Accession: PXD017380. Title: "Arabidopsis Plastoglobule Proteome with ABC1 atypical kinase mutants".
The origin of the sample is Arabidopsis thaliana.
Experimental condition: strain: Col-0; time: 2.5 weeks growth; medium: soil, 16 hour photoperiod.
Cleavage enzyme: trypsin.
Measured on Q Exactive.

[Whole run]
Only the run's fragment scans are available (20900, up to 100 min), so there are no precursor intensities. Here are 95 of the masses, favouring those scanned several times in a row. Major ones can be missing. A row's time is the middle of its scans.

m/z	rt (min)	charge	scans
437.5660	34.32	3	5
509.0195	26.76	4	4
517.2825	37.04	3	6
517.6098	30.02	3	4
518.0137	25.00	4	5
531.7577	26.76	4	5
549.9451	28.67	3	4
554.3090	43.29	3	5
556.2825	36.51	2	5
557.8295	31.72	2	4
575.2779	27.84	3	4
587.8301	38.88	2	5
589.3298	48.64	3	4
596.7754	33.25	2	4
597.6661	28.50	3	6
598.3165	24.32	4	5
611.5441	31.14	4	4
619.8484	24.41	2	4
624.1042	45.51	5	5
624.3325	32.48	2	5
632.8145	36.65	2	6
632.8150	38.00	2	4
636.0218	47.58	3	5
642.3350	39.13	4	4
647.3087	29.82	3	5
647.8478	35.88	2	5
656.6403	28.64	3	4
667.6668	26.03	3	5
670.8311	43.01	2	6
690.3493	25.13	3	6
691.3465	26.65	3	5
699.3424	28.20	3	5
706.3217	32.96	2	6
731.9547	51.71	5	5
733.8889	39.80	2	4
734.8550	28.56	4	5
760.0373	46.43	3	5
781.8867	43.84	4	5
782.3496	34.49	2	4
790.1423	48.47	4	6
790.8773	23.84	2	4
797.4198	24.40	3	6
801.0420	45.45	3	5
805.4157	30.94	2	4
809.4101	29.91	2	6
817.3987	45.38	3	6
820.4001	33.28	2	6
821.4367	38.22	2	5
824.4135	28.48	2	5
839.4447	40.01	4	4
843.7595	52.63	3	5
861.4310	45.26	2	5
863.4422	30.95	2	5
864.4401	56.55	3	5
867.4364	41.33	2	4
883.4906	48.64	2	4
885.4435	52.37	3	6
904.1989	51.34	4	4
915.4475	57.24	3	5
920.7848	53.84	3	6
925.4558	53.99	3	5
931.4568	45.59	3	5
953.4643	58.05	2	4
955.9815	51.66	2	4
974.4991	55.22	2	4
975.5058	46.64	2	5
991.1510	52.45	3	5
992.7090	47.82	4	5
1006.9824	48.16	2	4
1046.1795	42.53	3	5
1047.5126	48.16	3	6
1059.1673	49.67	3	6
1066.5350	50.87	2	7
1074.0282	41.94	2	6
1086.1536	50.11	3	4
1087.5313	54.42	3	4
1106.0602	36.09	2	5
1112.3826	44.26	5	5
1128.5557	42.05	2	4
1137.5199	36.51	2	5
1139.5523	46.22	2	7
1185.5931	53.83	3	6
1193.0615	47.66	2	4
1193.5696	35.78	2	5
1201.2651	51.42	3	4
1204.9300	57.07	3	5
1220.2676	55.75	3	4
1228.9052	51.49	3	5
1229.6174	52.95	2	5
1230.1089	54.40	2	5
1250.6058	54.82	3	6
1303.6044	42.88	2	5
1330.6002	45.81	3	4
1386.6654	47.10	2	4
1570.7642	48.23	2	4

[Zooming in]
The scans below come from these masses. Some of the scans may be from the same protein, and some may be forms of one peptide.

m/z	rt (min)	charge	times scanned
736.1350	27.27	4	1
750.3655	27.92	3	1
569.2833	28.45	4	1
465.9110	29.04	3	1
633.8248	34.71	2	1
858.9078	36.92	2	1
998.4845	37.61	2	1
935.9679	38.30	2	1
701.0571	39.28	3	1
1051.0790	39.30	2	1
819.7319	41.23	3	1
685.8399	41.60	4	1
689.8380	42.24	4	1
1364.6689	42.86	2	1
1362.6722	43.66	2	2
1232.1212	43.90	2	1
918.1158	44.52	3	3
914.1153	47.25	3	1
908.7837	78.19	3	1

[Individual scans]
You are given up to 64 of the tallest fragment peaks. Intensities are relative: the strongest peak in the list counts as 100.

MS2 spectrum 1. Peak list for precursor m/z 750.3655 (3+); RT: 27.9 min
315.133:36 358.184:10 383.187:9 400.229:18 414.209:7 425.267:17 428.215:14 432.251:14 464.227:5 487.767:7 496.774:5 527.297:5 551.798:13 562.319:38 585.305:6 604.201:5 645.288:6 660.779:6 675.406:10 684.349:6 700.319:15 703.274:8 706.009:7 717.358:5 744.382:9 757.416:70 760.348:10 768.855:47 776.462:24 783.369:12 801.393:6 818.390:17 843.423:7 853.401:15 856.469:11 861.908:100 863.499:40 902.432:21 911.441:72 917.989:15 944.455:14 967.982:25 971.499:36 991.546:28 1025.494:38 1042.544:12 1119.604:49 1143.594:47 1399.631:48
Peaks accounted for:
* 315.133 = b4
* 425.267 = y3
* 428.215 = b5
* 432.251 = y7^2
* 487.767 = y8-17^2
* 551.798 = y9-17^2
* 562.319 = y4
* 675.406 = y5
* 700.319 = y11^2
* 760.348 = y12-17^2
* 768.855 = y12^2
* 776.462 = y6
* 818.390 = y13^2
* 853.401 = y14-17^2
* 861.908 = y14^2
* 863.499 = y7
* 902.432 = y15-18^2
* 911.441 = y15^2
* 967.982 = y16^2
* 991.546 = y8
* 1025.494 = y17^2
* 1119.604 = y9
* 1399.631 = y11
Peptide matches:
* AGADIVSVHC[Trioxidation]EQQSTIHLHR - 0.85
From: Ribulose-5-phosphate-3-epimerase, chloroplastic (RPE, Q9SAU2)

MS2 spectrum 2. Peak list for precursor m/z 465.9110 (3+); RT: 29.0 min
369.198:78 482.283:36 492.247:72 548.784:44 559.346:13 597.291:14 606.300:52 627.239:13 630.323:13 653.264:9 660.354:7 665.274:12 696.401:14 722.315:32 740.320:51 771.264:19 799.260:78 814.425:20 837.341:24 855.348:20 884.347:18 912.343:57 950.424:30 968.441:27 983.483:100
Peaks accounted for:
* 492.247 = y9^2
* 548.784 = y10^2
* 559.346 = y5
* 597.291 = y11-18^2
* 606.300 = y11^2
* 696.401 = y6
* 983.483 = y9
Peptide matches:
* ALDIGDDHTTLPK - 0.90
From: Ras-related protein RABA1g (RABA1G, Q9LK99)

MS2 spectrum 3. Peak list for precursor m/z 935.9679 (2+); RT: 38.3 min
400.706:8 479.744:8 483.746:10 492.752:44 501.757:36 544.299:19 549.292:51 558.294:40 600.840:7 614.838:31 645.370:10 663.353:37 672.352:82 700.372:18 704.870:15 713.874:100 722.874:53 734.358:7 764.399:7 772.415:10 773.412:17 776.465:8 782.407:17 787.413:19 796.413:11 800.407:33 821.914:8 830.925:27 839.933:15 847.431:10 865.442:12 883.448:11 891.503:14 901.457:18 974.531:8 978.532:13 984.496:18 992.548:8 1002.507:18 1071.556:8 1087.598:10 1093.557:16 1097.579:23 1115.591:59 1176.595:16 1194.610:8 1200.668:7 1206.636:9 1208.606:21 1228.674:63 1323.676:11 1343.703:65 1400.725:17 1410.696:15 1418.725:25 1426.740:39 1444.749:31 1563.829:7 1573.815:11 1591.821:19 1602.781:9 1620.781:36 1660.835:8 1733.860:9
Peaks accounted for:
* 492.752 = b9-18^2
* 501.757 = b9^2
* 549.292 = b10-18^2
* 558.294 = b10^2
* 614.838 = b11^2
* 663.353 = b6
* 672.352 = b12^2
* 713.874 = b13-18^2
* 722.874 = b13^2
* 772.415 = a7
* 782.407 = b7-18
* 787.413 = b14-18^2
* 796.413 = b14^2
* 800.407 = b7
* 830.925 = b15-18^2
* 839.933 = b15^2
* 883.448 = b16^2
* 901.457 = b8
* 984.496 = b9-18
* 1002.507 = b9
* 1087.598 = a10
* 1097.579 = b10-18
* 1115.591 = b10
* 1228.674 = b11
* 1343.703 = b12
* 1400.725 = y13-18
* 1418.725 = y13
* 1426.740 = b13-18
* 1444.749 = b13
* 1563.829 = a14
* 1573.815 = b14-18
* 1591.821 = b14
* 1602.781 = y15-18
* 1620.781 = y15
* 1660.835 = b15-18
* 1733.860 = y16
Peptide matches:
* HLSDPLHTTIIDTFSSS - 0.99
From: Chlorophyll a-b binding protein CP29.2, chloroplastic (LHCB4.2, Q9XF88) (or a close relative)

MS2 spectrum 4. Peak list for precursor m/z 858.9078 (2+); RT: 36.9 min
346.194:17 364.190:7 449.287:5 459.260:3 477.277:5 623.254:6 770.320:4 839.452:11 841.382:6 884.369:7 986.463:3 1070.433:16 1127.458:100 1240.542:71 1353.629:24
Peaks accounted for:
* 364.190 = b3
* 459.260 = b4-18
* 477.277 = b4
* 623.254 = y6
* 770.320 = y7
* 884.369 = y8
* 1070.433 = y10
* 1127.458 = y11
* 1240.542 = y12
* 1353.629 = y13
Peptide matches:
* YSIIIGGENFGC[Carbamidomethyl]GSSR - 0.90
From: 3-isopropylmalate dehydratase small subunit 1 (SSU1, Q9ZW85) (or a close relative)

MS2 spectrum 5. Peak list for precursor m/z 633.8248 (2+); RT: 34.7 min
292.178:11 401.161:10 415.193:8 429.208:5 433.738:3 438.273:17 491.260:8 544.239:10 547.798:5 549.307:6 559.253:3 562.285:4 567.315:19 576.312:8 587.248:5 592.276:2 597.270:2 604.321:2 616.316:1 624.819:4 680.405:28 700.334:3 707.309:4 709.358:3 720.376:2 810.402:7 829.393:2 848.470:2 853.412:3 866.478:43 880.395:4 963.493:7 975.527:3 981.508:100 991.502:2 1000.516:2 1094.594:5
Peaks accounted for:
* 433.738 = y6^2
* 438.273 = y3
* 491.260 = y7^2
* 544.239 = DWLE internal
* 547.798 = y8^2
* 549.307 = y4-18
* 559.253 = a5
* 567.315 = y4
* 576.312 = y9^2
* 587.248 = b5
* 592.276 = WLEY internal
* 624.819 = parent-18^2
* 680.405 = y5
* 700.334 = b6
* 848.470 = y6-18
* 866.478 = y6
* 963.493 = y7-18
* 981.508 = y7
* 1094.594 = y8
Peptide matches:
* DGIDWLEYKK - 0.99
From: Ferredoxin--NADP reductase, leaf isozyme 1, chloroplastic (LFNR1, Q9FKW6)

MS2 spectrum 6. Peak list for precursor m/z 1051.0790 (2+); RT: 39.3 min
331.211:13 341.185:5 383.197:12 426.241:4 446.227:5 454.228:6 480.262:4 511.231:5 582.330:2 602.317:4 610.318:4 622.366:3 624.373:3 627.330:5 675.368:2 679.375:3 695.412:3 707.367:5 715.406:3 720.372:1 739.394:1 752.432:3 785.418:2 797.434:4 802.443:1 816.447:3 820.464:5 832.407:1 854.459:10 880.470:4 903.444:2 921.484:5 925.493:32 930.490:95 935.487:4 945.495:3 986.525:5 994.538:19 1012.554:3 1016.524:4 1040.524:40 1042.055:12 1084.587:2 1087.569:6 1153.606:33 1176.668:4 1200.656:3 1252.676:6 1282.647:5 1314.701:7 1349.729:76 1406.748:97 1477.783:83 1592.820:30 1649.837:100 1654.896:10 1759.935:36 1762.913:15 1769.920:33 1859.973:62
Peaks accounted for:
* 383.197 = PIGD internal
* 480.262 = y4
* 624.373 = b6
* 627.330 = y5
* 675.368 = y13^2
* 695.412 = b7
* 739.394 = y15^2
* 752.432 = b8
* 797.434 = y7
* 802.443 = b17-18^2
* 854.459 = y8
* 921.484 = y19-18^2
* 925.493 = y9
* 930.490 = y19^2
* 994.538 = y20^2
* 1040.524 = y10
* 1153.606 = y11
* 1176.668 = b12
* 1252.676 = y12
* 1349.729 = y13
* 1406.748 = y14
* 1477.783 = y15
* 1592.820 = y16
* 1649.837 = y17
* 1762.913 = y18
* 1859.973 = y19
Peptide matches:
* LKPIGDAGPVIDAGGIFAYAR - 0.75
* LKPLGDAGPVIDAGGIFAYAR - 0.25
From: 3-isopropylmalate dehydratase small subunit 1 (SSU1, Q9ZW85) (or a close relative)

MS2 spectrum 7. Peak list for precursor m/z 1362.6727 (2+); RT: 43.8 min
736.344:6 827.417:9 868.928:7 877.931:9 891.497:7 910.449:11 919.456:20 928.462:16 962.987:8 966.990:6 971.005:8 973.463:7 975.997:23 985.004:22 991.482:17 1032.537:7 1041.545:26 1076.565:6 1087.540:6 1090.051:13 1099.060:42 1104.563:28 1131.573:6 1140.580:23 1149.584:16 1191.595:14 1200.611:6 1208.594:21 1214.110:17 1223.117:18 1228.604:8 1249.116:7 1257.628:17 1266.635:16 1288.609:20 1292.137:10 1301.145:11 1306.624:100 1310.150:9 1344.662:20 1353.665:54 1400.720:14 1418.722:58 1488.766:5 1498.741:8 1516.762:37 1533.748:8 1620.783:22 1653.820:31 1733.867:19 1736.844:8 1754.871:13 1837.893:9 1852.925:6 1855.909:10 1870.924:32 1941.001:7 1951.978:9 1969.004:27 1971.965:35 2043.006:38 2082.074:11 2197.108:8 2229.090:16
Relative to scan 3, the neutral mass is about 853.41 Da heavier. Recurring here: that scan's y13, y15 and y16. Shifted by that mass, divided by the ion's charge: scan 3's b6 to 1516.762 (b14 here), b7 to 1653.820 (b15 here), b8 to 1754.871 (b16 here), b9 to 1855.909 (b17 here), b9^2 to 928.462 (b17^2 here).
Peaks accounted for:
* 736.344 = b7-17
* 827.417 = b15^2
* 868.928 = b16-18^2
* 877.931 = b16^2
* 919.456 = b17-18^2
* 928.462 = b17^2
* 973.463 = b9-18
* 975.997 = b18-18^2
* 985.004 = b18^2
* 991.482 = b9
* 1032.537 = b19-18^2
* 1041.545 = b19^2
* 1076.565 = a10
* 1087.540 = b10-17
* 1090.051 = b20-18^2
* 1099.060 = b20^2
* 1104.563 = b10
* 1140.580 = b21-18^2
* 1149.584 = b21^2
* 1191.595 = b11
* 1208.594 = y11
* 1214.110 = b22-18^2
* 1223.117 = b22^2
* 1257.628 = b23-18^2
* 1266.635 = b23^2
* 1288.609 = b12-18
* 1301.145 = b24-18^2
* 1306.624 = b12
* 1310.150 = b24^2
* 1353.665 = parent-18^2
* 1400.720 = y13-18
* 1418.722 = y13
* 1488.766 = a14
* 1498.741 = b14-18
* 1516.762 = b14
* 1533.748 = y14
* 1620.783 = y15
* 1653.820 = b15
* 1733.867 = y16
* 1736.844 = b16-18
* 1754.871 = b16
* 1837.893 = b17-18
* 1852.925 = y17-18
* 1855.909 = b17
* 1870.924 = y17
* 1941.001 = a18
* 1951.978 = b18-17
* 1969.004 = b18
* 1971.965 = y18
* 2043.006 = y19
* 2082.074 = b19
* 2197.108 = b20
* 2229.090 = y20
Peptide matches:
* GPLNNWATHLSDPLHTTIIDTFSSS - 0.99
From: Chlorophyll a-b binding protein CP29.2, chloroplastic (LHCB4.2, Q9XF88) (or a close relative)

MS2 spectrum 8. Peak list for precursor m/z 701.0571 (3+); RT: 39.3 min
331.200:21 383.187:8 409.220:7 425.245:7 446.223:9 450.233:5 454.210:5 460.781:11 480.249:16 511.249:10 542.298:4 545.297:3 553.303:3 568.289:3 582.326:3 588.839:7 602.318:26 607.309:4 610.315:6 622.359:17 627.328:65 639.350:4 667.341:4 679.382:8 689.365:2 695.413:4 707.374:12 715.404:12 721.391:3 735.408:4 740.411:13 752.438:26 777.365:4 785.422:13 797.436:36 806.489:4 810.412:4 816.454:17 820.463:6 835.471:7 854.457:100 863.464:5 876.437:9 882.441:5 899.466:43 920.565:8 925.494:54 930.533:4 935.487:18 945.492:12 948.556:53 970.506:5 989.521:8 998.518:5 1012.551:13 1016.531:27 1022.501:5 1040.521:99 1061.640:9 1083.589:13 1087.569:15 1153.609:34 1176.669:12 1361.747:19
Peaks accounted for:
* 409.220 = y3
* 425.245 = b9^2
* 553.303 = PVIDAG internal
* 588.839 = b12^2
* 627.328 = y5
* 695.413 = b7
* 735.408 = b8-17
* 740.411 = y6
* 752.438 = b8
* 797.436 = y7
* 854.457 = y8
* 920.565 = a10
* 925.494 = y9
* 948.556 = b10
* 1040.521 = y10
* 1061.640 = b11
* 1153.609 = y11
* 1176.669 = b12
* 1361.747 = b15
Peptide matches:
* LKPIGDAGPVIDAGGIFAYAR - 0.75
* LKPLGDAGPVIDAGGIFAYAR - 0.25
From: 3-isopropylmalate dehydratase small subunit 1 (SSU1, Q9ZW85) (or a close relative)

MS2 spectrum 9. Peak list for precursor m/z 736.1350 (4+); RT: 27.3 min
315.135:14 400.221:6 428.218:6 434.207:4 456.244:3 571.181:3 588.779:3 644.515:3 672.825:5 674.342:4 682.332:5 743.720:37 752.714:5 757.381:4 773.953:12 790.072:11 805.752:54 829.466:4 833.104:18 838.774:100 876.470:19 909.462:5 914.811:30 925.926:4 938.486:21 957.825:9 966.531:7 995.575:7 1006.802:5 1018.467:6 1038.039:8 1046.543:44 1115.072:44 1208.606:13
Against scan 1, this peptide measures about 692.44 Da heavier. Shared peaks include that scan's b4 and b5. Moved by the same mass, divided by the ion's charge: that scan's y11^2 to 1046.543 (y17^2 here), y12^2 to 1115.072 (y18^2 here).
Peaks accounted for:
* 315.135 = b4
* 400.221 = a5
* 428.218 = b5
* 743.720 = y18^3
* 773.953 = y13^2
* 805.752 = y20^3
* 829.466 = y14-17^2
* 838.774 = y21^3
* 876.470 = y22^3
* 914.811 = y23^3
* 938.486 = y24^3
* 966.531 = y16^2
* 995.575 = y8
* 1038.039 = y17-17^2
* 1046.543 = y17^2
* 1115.072 = y18^2
Peptide matches:
* AGADIVSVHC[Carbamidomethyl]EQQSTIHLHRTVNQIK - 0.90
From: Ribulose-5-phosphate-3-epimerase, chloroplastic (RPE, Q9SAU2)

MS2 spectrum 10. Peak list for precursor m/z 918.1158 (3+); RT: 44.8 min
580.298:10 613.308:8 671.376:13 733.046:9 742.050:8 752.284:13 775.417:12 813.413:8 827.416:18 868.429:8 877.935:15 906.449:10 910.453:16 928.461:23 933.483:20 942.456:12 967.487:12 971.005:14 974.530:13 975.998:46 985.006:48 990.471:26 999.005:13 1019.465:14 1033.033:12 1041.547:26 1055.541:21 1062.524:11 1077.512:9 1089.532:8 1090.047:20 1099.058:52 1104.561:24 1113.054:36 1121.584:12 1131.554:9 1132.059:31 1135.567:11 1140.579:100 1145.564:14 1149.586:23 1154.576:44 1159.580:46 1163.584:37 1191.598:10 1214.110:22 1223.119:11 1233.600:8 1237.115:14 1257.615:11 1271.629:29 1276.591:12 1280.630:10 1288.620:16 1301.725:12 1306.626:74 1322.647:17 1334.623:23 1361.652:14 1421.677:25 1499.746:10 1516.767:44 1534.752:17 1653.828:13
Peaks accounted for:
* 827.416 = b15^2
* 877.935 = b16^2
* 928.461 = b17^2
* 975.998 = b18-18^2
* 985.006 = b18^2
* 1033.033 = b19-17^2
* 1041.547 = b19^2
* 1090.047 = b20-18^2
* 1099.058 = b20^2
* 1104.561 = b10
* 1140.579 = b21-18^2
* 1149.586 = b21^2
* 1191.598 = b11
* 1214.110 = b22-18^2
* 1223.119 = b22^2
* 1271.629 = b23-18^2
* 1280.630 = b23^2
* 1288.620 = b12-18
* 1306.626 = b12
* 1499.746 = b14-17
* 1516.767 = b14
* 1653.828 = b15
Peptide matches:
* GPLNNWATHLSDPLHTTIIDTFS[Formyl]SS - 0.40
* GPLNNWATHLSDPLHTTIIDT[Formyl]FSSS - 0.30
* GPLNNWATHLSDPLHTTIIDTFSS[Formyl]S - 0.05
* GPLNNWATHLSDPLHTTIIDTFSSS[Formyl] - 0.05
From: Chlorophyll a-b binding protein CP29.2, chloroplastic (LHCB4.2, Q9XF88) (or a close relative)

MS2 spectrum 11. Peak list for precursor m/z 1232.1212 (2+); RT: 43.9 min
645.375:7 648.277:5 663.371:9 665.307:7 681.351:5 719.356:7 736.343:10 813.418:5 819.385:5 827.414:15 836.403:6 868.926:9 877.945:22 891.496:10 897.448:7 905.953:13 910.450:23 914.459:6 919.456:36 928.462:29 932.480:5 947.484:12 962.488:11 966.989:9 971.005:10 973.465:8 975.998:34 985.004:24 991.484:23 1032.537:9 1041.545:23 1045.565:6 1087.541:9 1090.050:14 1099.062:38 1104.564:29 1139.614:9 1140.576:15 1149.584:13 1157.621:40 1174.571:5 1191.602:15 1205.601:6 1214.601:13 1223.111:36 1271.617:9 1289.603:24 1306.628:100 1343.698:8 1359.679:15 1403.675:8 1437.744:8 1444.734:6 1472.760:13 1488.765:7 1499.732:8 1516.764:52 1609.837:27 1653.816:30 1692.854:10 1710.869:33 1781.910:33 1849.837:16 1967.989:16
Against scan 7, the neutral mass is about 261.10 Da lighter. Shared peaks include that scan's b15, b15^2, b16^2, b17^2, b18^2, b19^2, b20^2 and b21^2. Moved by the same mass: scan 7's y11 to 947.484 (y8 here), y13 to 1157.621 (y10 here), y15 to 1359.679 (y12 here), y16 to 1472.760 (y13 here), y17 to 1609.837 (y14 here).
Peaks accounted for:
* 665.307 = b6-17
* 736.343 = b7-17
* 827.414 = b15^2
* 836.403 = b8-18
* 868.926 = b16-18^2
* 877.945 = b16^2
* 919.456 = b17-18^2
* 928.462 = b17^2
* 947.484 = y8
* 973.465 = b9-18
* 975.998 = b18-18^2
* 985.004 = b18^2
* 991.484 = b9
* 1032.537 = b19-18^2
* 1041.545 = b19^2
* 1087.541 = b10-17
* 1090.050 = b20-18^2
* 1099.062 = b20^2
* 1104.564 = b10
* 1139.614 = y10-18
* 1140.576 = b21-18^2
* 1149.584 = b21^2
* 1157.621 = y10
* 1174.571 = b11-17
* 1191.602 = b11
* 1223.111 = parent-18^2
* 1289.603 = b12-17
* 1306.628 = b12
* 1359.679 = y12
* 1403.675 = b13
* 1472.760 = y13
* 1488.765 = a14
* 1499.732 = b14-17
* 1516.764 = b14
* 1609.837 = y14
* 1653.816 = b15
* 1692.854 = y15-18
* 1710.869 = y15
* 1781.910 = y16
* 1967.989 = y17
Peptide matches:
* GPLNNWATHLSDPLHTTIIDTF - 0.99
From: Chlorophyll a-b binding protein CP29.2, chloroplastic (LHCB4.2, Q9XF88) (or a close relative)

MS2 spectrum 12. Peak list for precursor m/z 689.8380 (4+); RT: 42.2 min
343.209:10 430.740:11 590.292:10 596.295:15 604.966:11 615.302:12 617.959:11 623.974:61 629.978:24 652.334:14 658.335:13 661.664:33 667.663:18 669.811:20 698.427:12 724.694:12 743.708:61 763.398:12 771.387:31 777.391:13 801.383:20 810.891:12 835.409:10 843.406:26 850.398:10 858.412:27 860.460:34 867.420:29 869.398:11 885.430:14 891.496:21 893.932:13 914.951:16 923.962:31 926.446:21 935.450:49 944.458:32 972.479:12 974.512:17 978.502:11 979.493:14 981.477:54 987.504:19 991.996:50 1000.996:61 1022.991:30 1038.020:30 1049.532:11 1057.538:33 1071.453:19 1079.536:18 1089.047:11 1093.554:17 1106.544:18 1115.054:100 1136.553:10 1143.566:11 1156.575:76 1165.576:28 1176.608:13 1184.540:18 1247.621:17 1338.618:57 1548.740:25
Peaks accounted for:
* 596.295 = b16^3
* 629.978 = b17^3
* 652.334 = y12-18^2
* 667.663 = b18^3
* 669.811 = b12^2
* 743.708 = b20^3
* 777.391 = b21^3
* 810.891 = y15^2
* 843.406 = b15^2
* 867.420 = y16^2
* 885.430 = b16-17^2
* 893.932 = b16^2
* 935.450 = b17-18^2
* 944.458 = b17^2
* 991.996 = b18-18^2
* 1000.996 = b18^2
* 1057.538 = b19^2
* 1106.544 = b20-17^2
* 1115.054 = b20^2
* 1136.553 = b10
* 1156.575 = b21-18^2
* 1165.576 = b21^2
* 1338.618 = b12
* 1548.740 = b14
Peptide matches:
* GPLNNW[Dioxidation]ATHLSDPLHTTIIDTFSSS - 0.35
From: Chlorophyll a-b binding protein CP29.2, chloroplastic (LHCB4.2, Q9XF88) (or a close relative), if the peptide is right

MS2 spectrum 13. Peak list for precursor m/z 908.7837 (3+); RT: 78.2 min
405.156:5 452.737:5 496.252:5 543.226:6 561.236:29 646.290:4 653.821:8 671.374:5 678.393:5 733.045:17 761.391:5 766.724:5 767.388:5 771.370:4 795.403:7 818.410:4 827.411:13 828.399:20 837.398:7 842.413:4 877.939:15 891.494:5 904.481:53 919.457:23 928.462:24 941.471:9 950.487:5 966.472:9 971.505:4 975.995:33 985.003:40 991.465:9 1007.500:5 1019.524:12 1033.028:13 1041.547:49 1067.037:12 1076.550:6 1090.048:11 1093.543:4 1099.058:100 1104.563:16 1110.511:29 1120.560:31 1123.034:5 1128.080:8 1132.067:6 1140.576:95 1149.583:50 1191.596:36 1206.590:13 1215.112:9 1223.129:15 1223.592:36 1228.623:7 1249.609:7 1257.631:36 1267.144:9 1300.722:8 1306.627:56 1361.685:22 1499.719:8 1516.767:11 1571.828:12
Same neutral mass as scan 7, in a different charge state, but 34 min later. Recurring here: that scan's b15^2, b16^2, b17^2, b18^2, b19^2, b20^2, b21^2 and b22^2.
Peaks accounted for:
* 496.252 = b5
* 653.821 = b12^2
* 767.388 = y14^2
* 818.410 = b15-18^2
* 827.411 = b15^2
* 837.398 = b8-17
* 877.939 = b16^2
* 919.457 = b17-18^2
* 928.462 = b17^2
* 975.995 = b18-18^2
* 985.003 = b18^2
* 991.465 = b9
* 1033.028 = b19-17^2
* 1041.547 = b19^2
* 1090.048 = b20-18^2
* 1099.058 = b20^2
* 1104.563 = b10
* 1140.576 = b21-18^2
* 1149.583 = b21^2
* 1191.596 = b11
* 1223.129 = b22^2
* 1257.631 = b23-18^2
* 1306.627 = b12
* 1499.719 = b14-17
* 1516.767 = b14
Peptide matches:
* GPLNNWATHLSDPLHTTIIDTFSSS - 0.99
From: Chlorophyll a-b binding protein CP29.2, chloroplastic (LHCB4.2, Q9XF88) (or a close relative)

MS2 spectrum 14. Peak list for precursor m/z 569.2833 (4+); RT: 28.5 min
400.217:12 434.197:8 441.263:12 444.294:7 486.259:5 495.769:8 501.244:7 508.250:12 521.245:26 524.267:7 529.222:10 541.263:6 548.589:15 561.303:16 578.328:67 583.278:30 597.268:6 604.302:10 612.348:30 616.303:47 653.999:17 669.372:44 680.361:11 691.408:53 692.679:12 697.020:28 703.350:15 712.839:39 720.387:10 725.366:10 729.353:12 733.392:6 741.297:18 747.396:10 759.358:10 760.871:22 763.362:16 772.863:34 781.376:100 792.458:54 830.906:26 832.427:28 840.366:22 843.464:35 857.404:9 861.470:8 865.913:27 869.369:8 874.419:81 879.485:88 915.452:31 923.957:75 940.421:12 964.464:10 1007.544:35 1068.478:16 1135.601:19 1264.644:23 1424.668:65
Against scan 1, the neutral mass is about 25.03 Da heavier. Shifted by that mass, divided by the ion's charge: that scan's y11 to 1424.668, y11^2 to 712.839, y12^2 to 781.376, y13^2 to 830.906, y14^2 to 874.419.
Peaks accounted for:
* 441.263 = y3
* 495.769 = y8-17^2
* 521.245 = y12^3
* 583.278 = y14^3
* 616.303 = y15^3
* 653.999 = y16^3
* 691.408 = y5
* 712.839 = y11^2
* 772.863 = y12-17^2
* 781.376 = y12^2
* 792.458 = y6
* 830.906 = y13^2
* 832.427 = b9-18
* 861.470 = y7-18
* 865.913 = y14-17^2
* 874.419 = y14^2
* 879.485 = y7
* 915.452 = y15-17^2
* 923.957 = y15^2
* 1007.544 = y8
* 1135.601 = y9
* 1264.644 = y10
* 1424.668 = y11
Peptide matches:
* AGADIVSVHC[Carbamidomethyl]EQQSTIHLH[Oxidation]R - 0.65
* AGADIVSVHC[Carbamidomethyl]EQQSTIH[Oxidation]LHR - 0.05
From: Ribulose-5-phosphate-3-epimerase, chloroplastic (RPE, Q9SAU2), if the peptide is right

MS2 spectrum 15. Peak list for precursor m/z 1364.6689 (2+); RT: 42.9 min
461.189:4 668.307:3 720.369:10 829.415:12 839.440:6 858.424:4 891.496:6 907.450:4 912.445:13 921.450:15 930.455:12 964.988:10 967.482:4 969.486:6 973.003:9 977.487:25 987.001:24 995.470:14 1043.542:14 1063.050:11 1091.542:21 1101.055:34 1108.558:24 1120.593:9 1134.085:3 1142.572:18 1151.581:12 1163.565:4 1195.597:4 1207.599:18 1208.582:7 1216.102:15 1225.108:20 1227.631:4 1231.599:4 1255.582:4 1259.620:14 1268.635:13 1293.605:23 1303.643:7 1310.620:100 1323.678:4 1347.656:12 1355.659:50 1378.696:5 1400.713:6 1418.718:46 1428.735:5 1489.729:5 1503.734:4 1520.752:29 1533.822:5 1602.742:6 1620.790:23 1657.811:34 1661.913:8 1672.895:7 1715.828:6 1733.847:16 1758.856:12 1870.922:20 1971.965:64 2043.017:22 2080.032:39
Relative to scan 7, this peptide measures about 3.99 Da heavier. Shared peaks include that scan's y11, y13, y15, y16, y17, y18 and y19. Shifted by that mass: scan 7's b9 to 995.470, b10 to 1108.558, b11 to 1195.597, b12 to 1310.620, b14 to 1520.752.
Peaks accounted for:
* 668.307 = b6-18
* 829.415 = b15^2
* 858.424 = b8
* 921.450 = b17-18^2
* 930.455 = b17^2
* 967.482 = a9
* 977.487 = y18-18^2
* 987.001 = b18^2
* 995.470 = b9
* 1043.542 = b19^2
* 1091.542 = b10-17
* 1101.055 = b20^2
* 1108.558 = b10
* 1142.572 = b21-18^2
* 1151.581 = b21^2
* 1195.597 = b11
* 1208.582 = y11
* 1216.102 = b22-18^2
* 1225.108 = b22^2
* 1259.620 = b23-18^2
* 1268.635 = b23^2
* 1293.605 = b12-17
* 1303.643 = y12-18
* 1310.620 = b12
* 1355.659 = parent-18^2
* 1400.713 = y13-18
* 1418.718 = y13
* 1503.734 = b14-17
* 1520.752 = b14
* 1620.790 = y15
* 1657.811 = b15
* 1715.828 = y16-18
* 1733.847 = y16
* 1758.856 = b16
* 1870.922 = y17
* 1971.965 = y18
* 2043.017 = y19
Peptide matches:
* GPLNNW[Trp->Kynurenin]ATHLSDPLHTTIIDTFSSS - 0.80
From: Chlorophyll a-b binding protein CP29.2, chloroplastic (LHCB4.2, Q9XF88) (or a close relative), if the peptide is right

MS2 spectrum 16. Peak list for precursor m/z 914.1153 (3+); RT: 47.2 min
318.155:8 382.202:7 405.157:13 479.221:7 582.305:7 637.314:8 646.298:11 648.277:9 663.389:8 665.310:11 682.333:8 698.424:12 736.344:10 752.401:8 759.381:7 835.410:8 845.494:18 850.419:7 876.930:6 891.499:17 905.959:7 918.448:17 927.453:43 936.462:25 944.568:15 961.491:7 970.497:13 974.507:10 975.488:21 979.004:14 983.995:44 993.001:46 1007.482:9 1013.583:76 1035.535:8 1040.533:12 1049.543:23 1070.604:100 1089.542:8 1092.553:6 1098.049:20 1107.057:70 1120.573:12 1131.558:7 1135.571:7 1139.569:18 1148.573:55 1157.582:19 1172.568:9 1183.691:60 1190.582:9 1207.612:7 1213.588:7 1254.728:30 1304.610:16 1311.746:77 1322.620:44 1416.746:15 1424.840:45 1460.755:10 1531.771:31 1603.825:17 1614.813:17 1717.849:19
Peaks accounted for:
* 663.389 = PLHTTI internal
* 665.310 = b6-17
* 682.333 = b6
* 736.344 = b7-17
* 835.410 = b15^2
* 876.930 = b16-18^2
* 927.453 = b17-18^2
* 936.462 = b17^2
* 983.995 = b18-18^2
* 993.001 = b18^2
* 1007.482 = b9
* 1040.533 = b19-18^2
* 1049.543 = b19^2
* 1098.049 = b20-18^2
* 1107.057 = b20^2
* 1148.573 = b21-18^2
* 1157.582 = b21^2
* 1304.610 = b12-18
* 1322.620 = b12
Peptide matches:
* GPLNNWATH[Oxidation]LSDPLHTTIIDTFSSS - 0.40
From: Chlorophyll a-b binding protein CP29.2, chloroplastic (LHCB4.2, Q9XF88) (or a close relative), if the peptide is right

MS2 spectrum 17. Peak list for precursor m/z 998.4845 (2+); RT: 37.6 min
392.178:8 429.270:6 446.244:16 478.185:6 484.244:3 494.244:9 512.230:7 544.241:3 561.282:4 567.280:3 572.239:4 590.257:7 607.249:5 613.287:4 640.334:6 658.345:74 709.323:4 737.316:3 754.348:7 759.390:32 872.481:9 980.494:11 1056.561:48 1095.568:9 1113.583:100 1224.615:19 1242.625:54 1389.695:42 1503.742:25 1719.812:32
Peaks accounted for:
* 392.178 = b3
* 640.334 = y6-18
* 658.345 = y6
* 737.316 = b6-17
* 754.348 = b6
* 759.390 = y7
* 872.481 = y8
* 1056.561 = y10
* 1095.568 = y11-18
* 1113.583 = y11
* 1224.615 = y12-18
* 1242.625 = y12
* 1389.695 = y13
* 1503.742 = y14
* 1719.812 = y16
Peptide matches:
* YIDTNFEGPSLTPDGLEK - 0.99
From: Glutathione S-transferase L2, chloroplastic (GSTL2, Q9M2W2)

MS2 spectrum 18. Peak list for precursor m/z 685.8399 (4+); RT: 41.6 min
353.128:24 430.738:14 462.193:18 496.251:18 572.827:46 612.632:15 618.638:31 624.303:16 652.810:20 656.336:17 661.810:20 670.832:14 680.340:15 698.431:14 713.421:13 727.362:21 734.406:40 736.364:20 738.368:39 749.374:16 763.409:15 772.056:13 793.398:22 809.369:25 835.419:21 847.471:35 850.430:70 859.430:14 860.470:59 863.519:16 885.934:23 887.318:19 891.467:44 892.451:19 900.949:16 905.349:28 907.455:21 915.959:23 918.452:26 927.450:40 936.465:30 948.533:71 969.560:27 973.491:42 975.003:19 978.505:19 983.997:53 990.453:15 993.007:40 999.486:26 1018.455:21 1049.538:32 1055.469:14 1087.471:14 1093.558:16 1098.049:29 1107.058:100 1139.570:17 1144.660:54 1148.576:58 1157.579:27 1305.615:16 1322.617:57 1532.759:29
Peaks accounted for:
* 496.251 = b5
* 624.303 = y17^3
* 652.810 = b12-18^2
* 661.810 = b12^2
* 738.368 = b20^3
* 772.056 = b21^3
* 835.419 = b15^2
* 885.934 = b16^2
* 927.450 = b17-18^2
* 936.465 = b17^2
* 983.997 = b18-18^2
* 990.453 = b9-17
* 993.007 = b18^2
* 1049.538 = b19^2
* 1098.049 = b20-18^2
* 1107.058 = b20^2
* 1148.576 = b21-18^2
* 1157.579 = b21^2
* 1322.617 = b12
* 1532.759 = b14
Peptide matches:
* GPLNNW[Oxidation]ATHLSDPLHTTIIDTFSSS - 0.25
* GPLNNWATH[Oxidation]LSDPLHTTIIDTFSSS - 0.10
From: Chlorophyll a-b binding protein CP29.2, chloroplastic (LHCB4.2, Q9XF88) (or a close relative), if the peptide is right

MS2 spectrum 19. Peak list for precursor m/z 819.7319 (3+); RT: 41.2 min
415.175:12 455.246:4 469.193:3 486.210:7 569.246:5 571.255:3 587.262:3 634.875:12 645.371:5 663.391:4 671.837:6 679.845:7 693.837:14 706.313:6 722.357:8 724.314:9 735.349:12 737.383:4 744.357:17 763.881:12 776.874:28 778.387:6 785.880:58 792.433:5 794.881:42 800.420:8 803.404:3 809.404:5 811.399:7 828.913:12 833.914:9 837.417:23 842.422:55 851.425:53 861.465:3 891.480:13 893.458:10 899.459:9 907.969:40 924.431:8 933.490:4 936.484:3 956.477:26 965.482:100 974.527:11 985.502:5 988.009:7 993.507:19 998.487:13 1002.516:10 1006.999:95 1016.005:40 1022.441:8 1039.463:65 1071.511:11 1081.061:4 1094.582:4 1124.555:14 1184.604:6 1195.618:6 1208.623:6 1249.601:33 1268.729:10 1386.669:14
Compared with scan 13, this peptide measures about 267.16 Da lighter. Moved by the same mass, divided by the ion's charge: scan 13's b9 to 724.314 (b6 here), b11 to 924.431 (b8 here), b12 to 1039.463 (b9 here), b14 to 1249.601 (b11 here), b15^2 to 693.837 (b12^2 here).
Peaks accounted for:
* 415.175 = b3
* 486.210 = b4
* 569.246 = b5-18
* 587.262 = b5
* 693.837 = b12^2
* 706.313 = b6-18
* 724.314 = b6
* 735.349 = b13-18^2
* 744.357 = b13^2
* 785.880 = b14-18^2
* 794.881 = b14^2
* 842.422 = b15-18^2
* 851.425 = b15^2
* 899.459 = b16-17^2
* 907.969 = b16^2
* 924.431 = b8
* 956.477 = b17-18^2
* 965.482 = b17^2
* 1006.999 = b18-18^2
* 1016.005 = b18^2
* 1022.441 = b9-17
* 1039.463 = b9
* 1124.555 = b20-17^2
* 1249.601 = b11
* 1386.669 = b12
Peptide matches:
* NNWATHLSDPLHTTIIDTFSSS - 0.99
From: Chlorophyll a-b binding protein CP29.2, chloroplastic (LHCB4.2, Q9XF88) (or a close relative)

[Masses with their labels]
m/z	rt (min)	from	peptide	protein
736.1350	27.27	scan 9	AGADIVSVHC[Carbamidomethyl]EQQSTIHLHRTVNQIK	RPE
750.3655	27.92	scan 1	AGADIVSVHC[Trioxidation]EQQSTIHLHR	RPE
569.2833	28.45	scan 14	AGADIVSVHC[Carbamidomethyl]EQQSTIHLH[Oxidation]R (uncertain)	RPE, if the peptide is right
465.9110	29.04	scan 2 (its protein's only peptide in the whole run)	ALDIGDDHTTLPK	RABA1G (rests on one peptide)
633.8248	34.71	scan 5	DGIDWLEYKK	LFNR1
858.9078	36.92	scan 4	YSIIIGGENFGC[Carbamidomethyl]GSSR	SSU1 (or a close relative)
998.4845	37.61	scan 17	YIDTNFEGPSLTPDGLEK	GSTL2
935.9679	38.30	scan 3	HLSDPLHTTIIDTFSSS	LHCB4.2 (or a close relative)
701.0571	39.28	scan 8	LKPIGDAGPVIDAGGIFAYAR (I or L uncertain)	SSU1 (or a close relative)
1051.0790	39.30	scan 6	LKPIGDAGPVIDAGGIFAYAR (I or L uncertain)	SSU1 (or a close relative)
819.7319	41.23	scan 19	NNWATHLSDPLHTTIIDTFSSS	LHCB4.2 (or a close relative)
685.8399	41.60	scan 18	GPLNNW[Oxidation]ATHLSDPLHTTIIDTFSSS (only a guess)	LHCB4.2 (or a close relative), if the peptide is right
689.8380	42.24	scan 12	GPLNNW[Dioxidation]ATHLSDPLHTTIIDTFSSS (only a guess)	LHCB4.2 (or a close relative), if the peptide is right
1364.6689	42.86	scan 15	GPLNNW[Trp->Kynurenin]ATHLSDPLHTTIIDTFSSS (uncertain)	LHCB4.2 (or a close relative), if the peptide is right
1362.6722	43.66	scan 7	GPLNNWATHLSDPLHTTIIDTFSSS	LHCB4.2 (or a close relative)
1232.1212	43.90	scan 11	GPLNNWATHLSDPLHTTIIDTF	LHCB4.2 (or a close relative)
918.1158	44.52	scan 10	GPLNNWATHLSDPLHTTIIDTFS[Formyl]SS (site uncertain)	LHCB4.2 (or a close relative)
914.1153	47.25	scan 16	GPLNNWATH[Oxidation]LSDPLHTTIIDTFSSS (only a guess)	LHCB4.2 (or a close relative), if the peptide is right
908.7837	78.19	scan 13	GPLNNWATHLSDPLHTTIIDTFSSS	LHCB4.2 (or a close relative)

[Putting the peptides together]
- Scans 1 and 9: 2 peptides of Ribulose-5-phosphate-3-epimerase, chloroplastic (RPE, Q9SAU2). These scans cover residues 137-162 of its 281 residues. Scan 14 may belong here too.
- Scans 3, 7, 10, 11, 13 and 19: 4 peptides of Chlorophyll a-b binding protein CP29.2, chloroplastic (LHCB4.2, Q9XF88). These scans cover residues 263-287 of its 287 residues. Each could also come from a close relative. Scans 12, 15, 16 and 18 may belong here too.
- Scans 4, 6 and 8: 2 peptides of 3-isopropylmalate dehydratase small subunit 1 (SSU1, Q9ZW85). These scans cover residues 131-146 and 221-241 of its 251 residues. Each could also come from a close relative.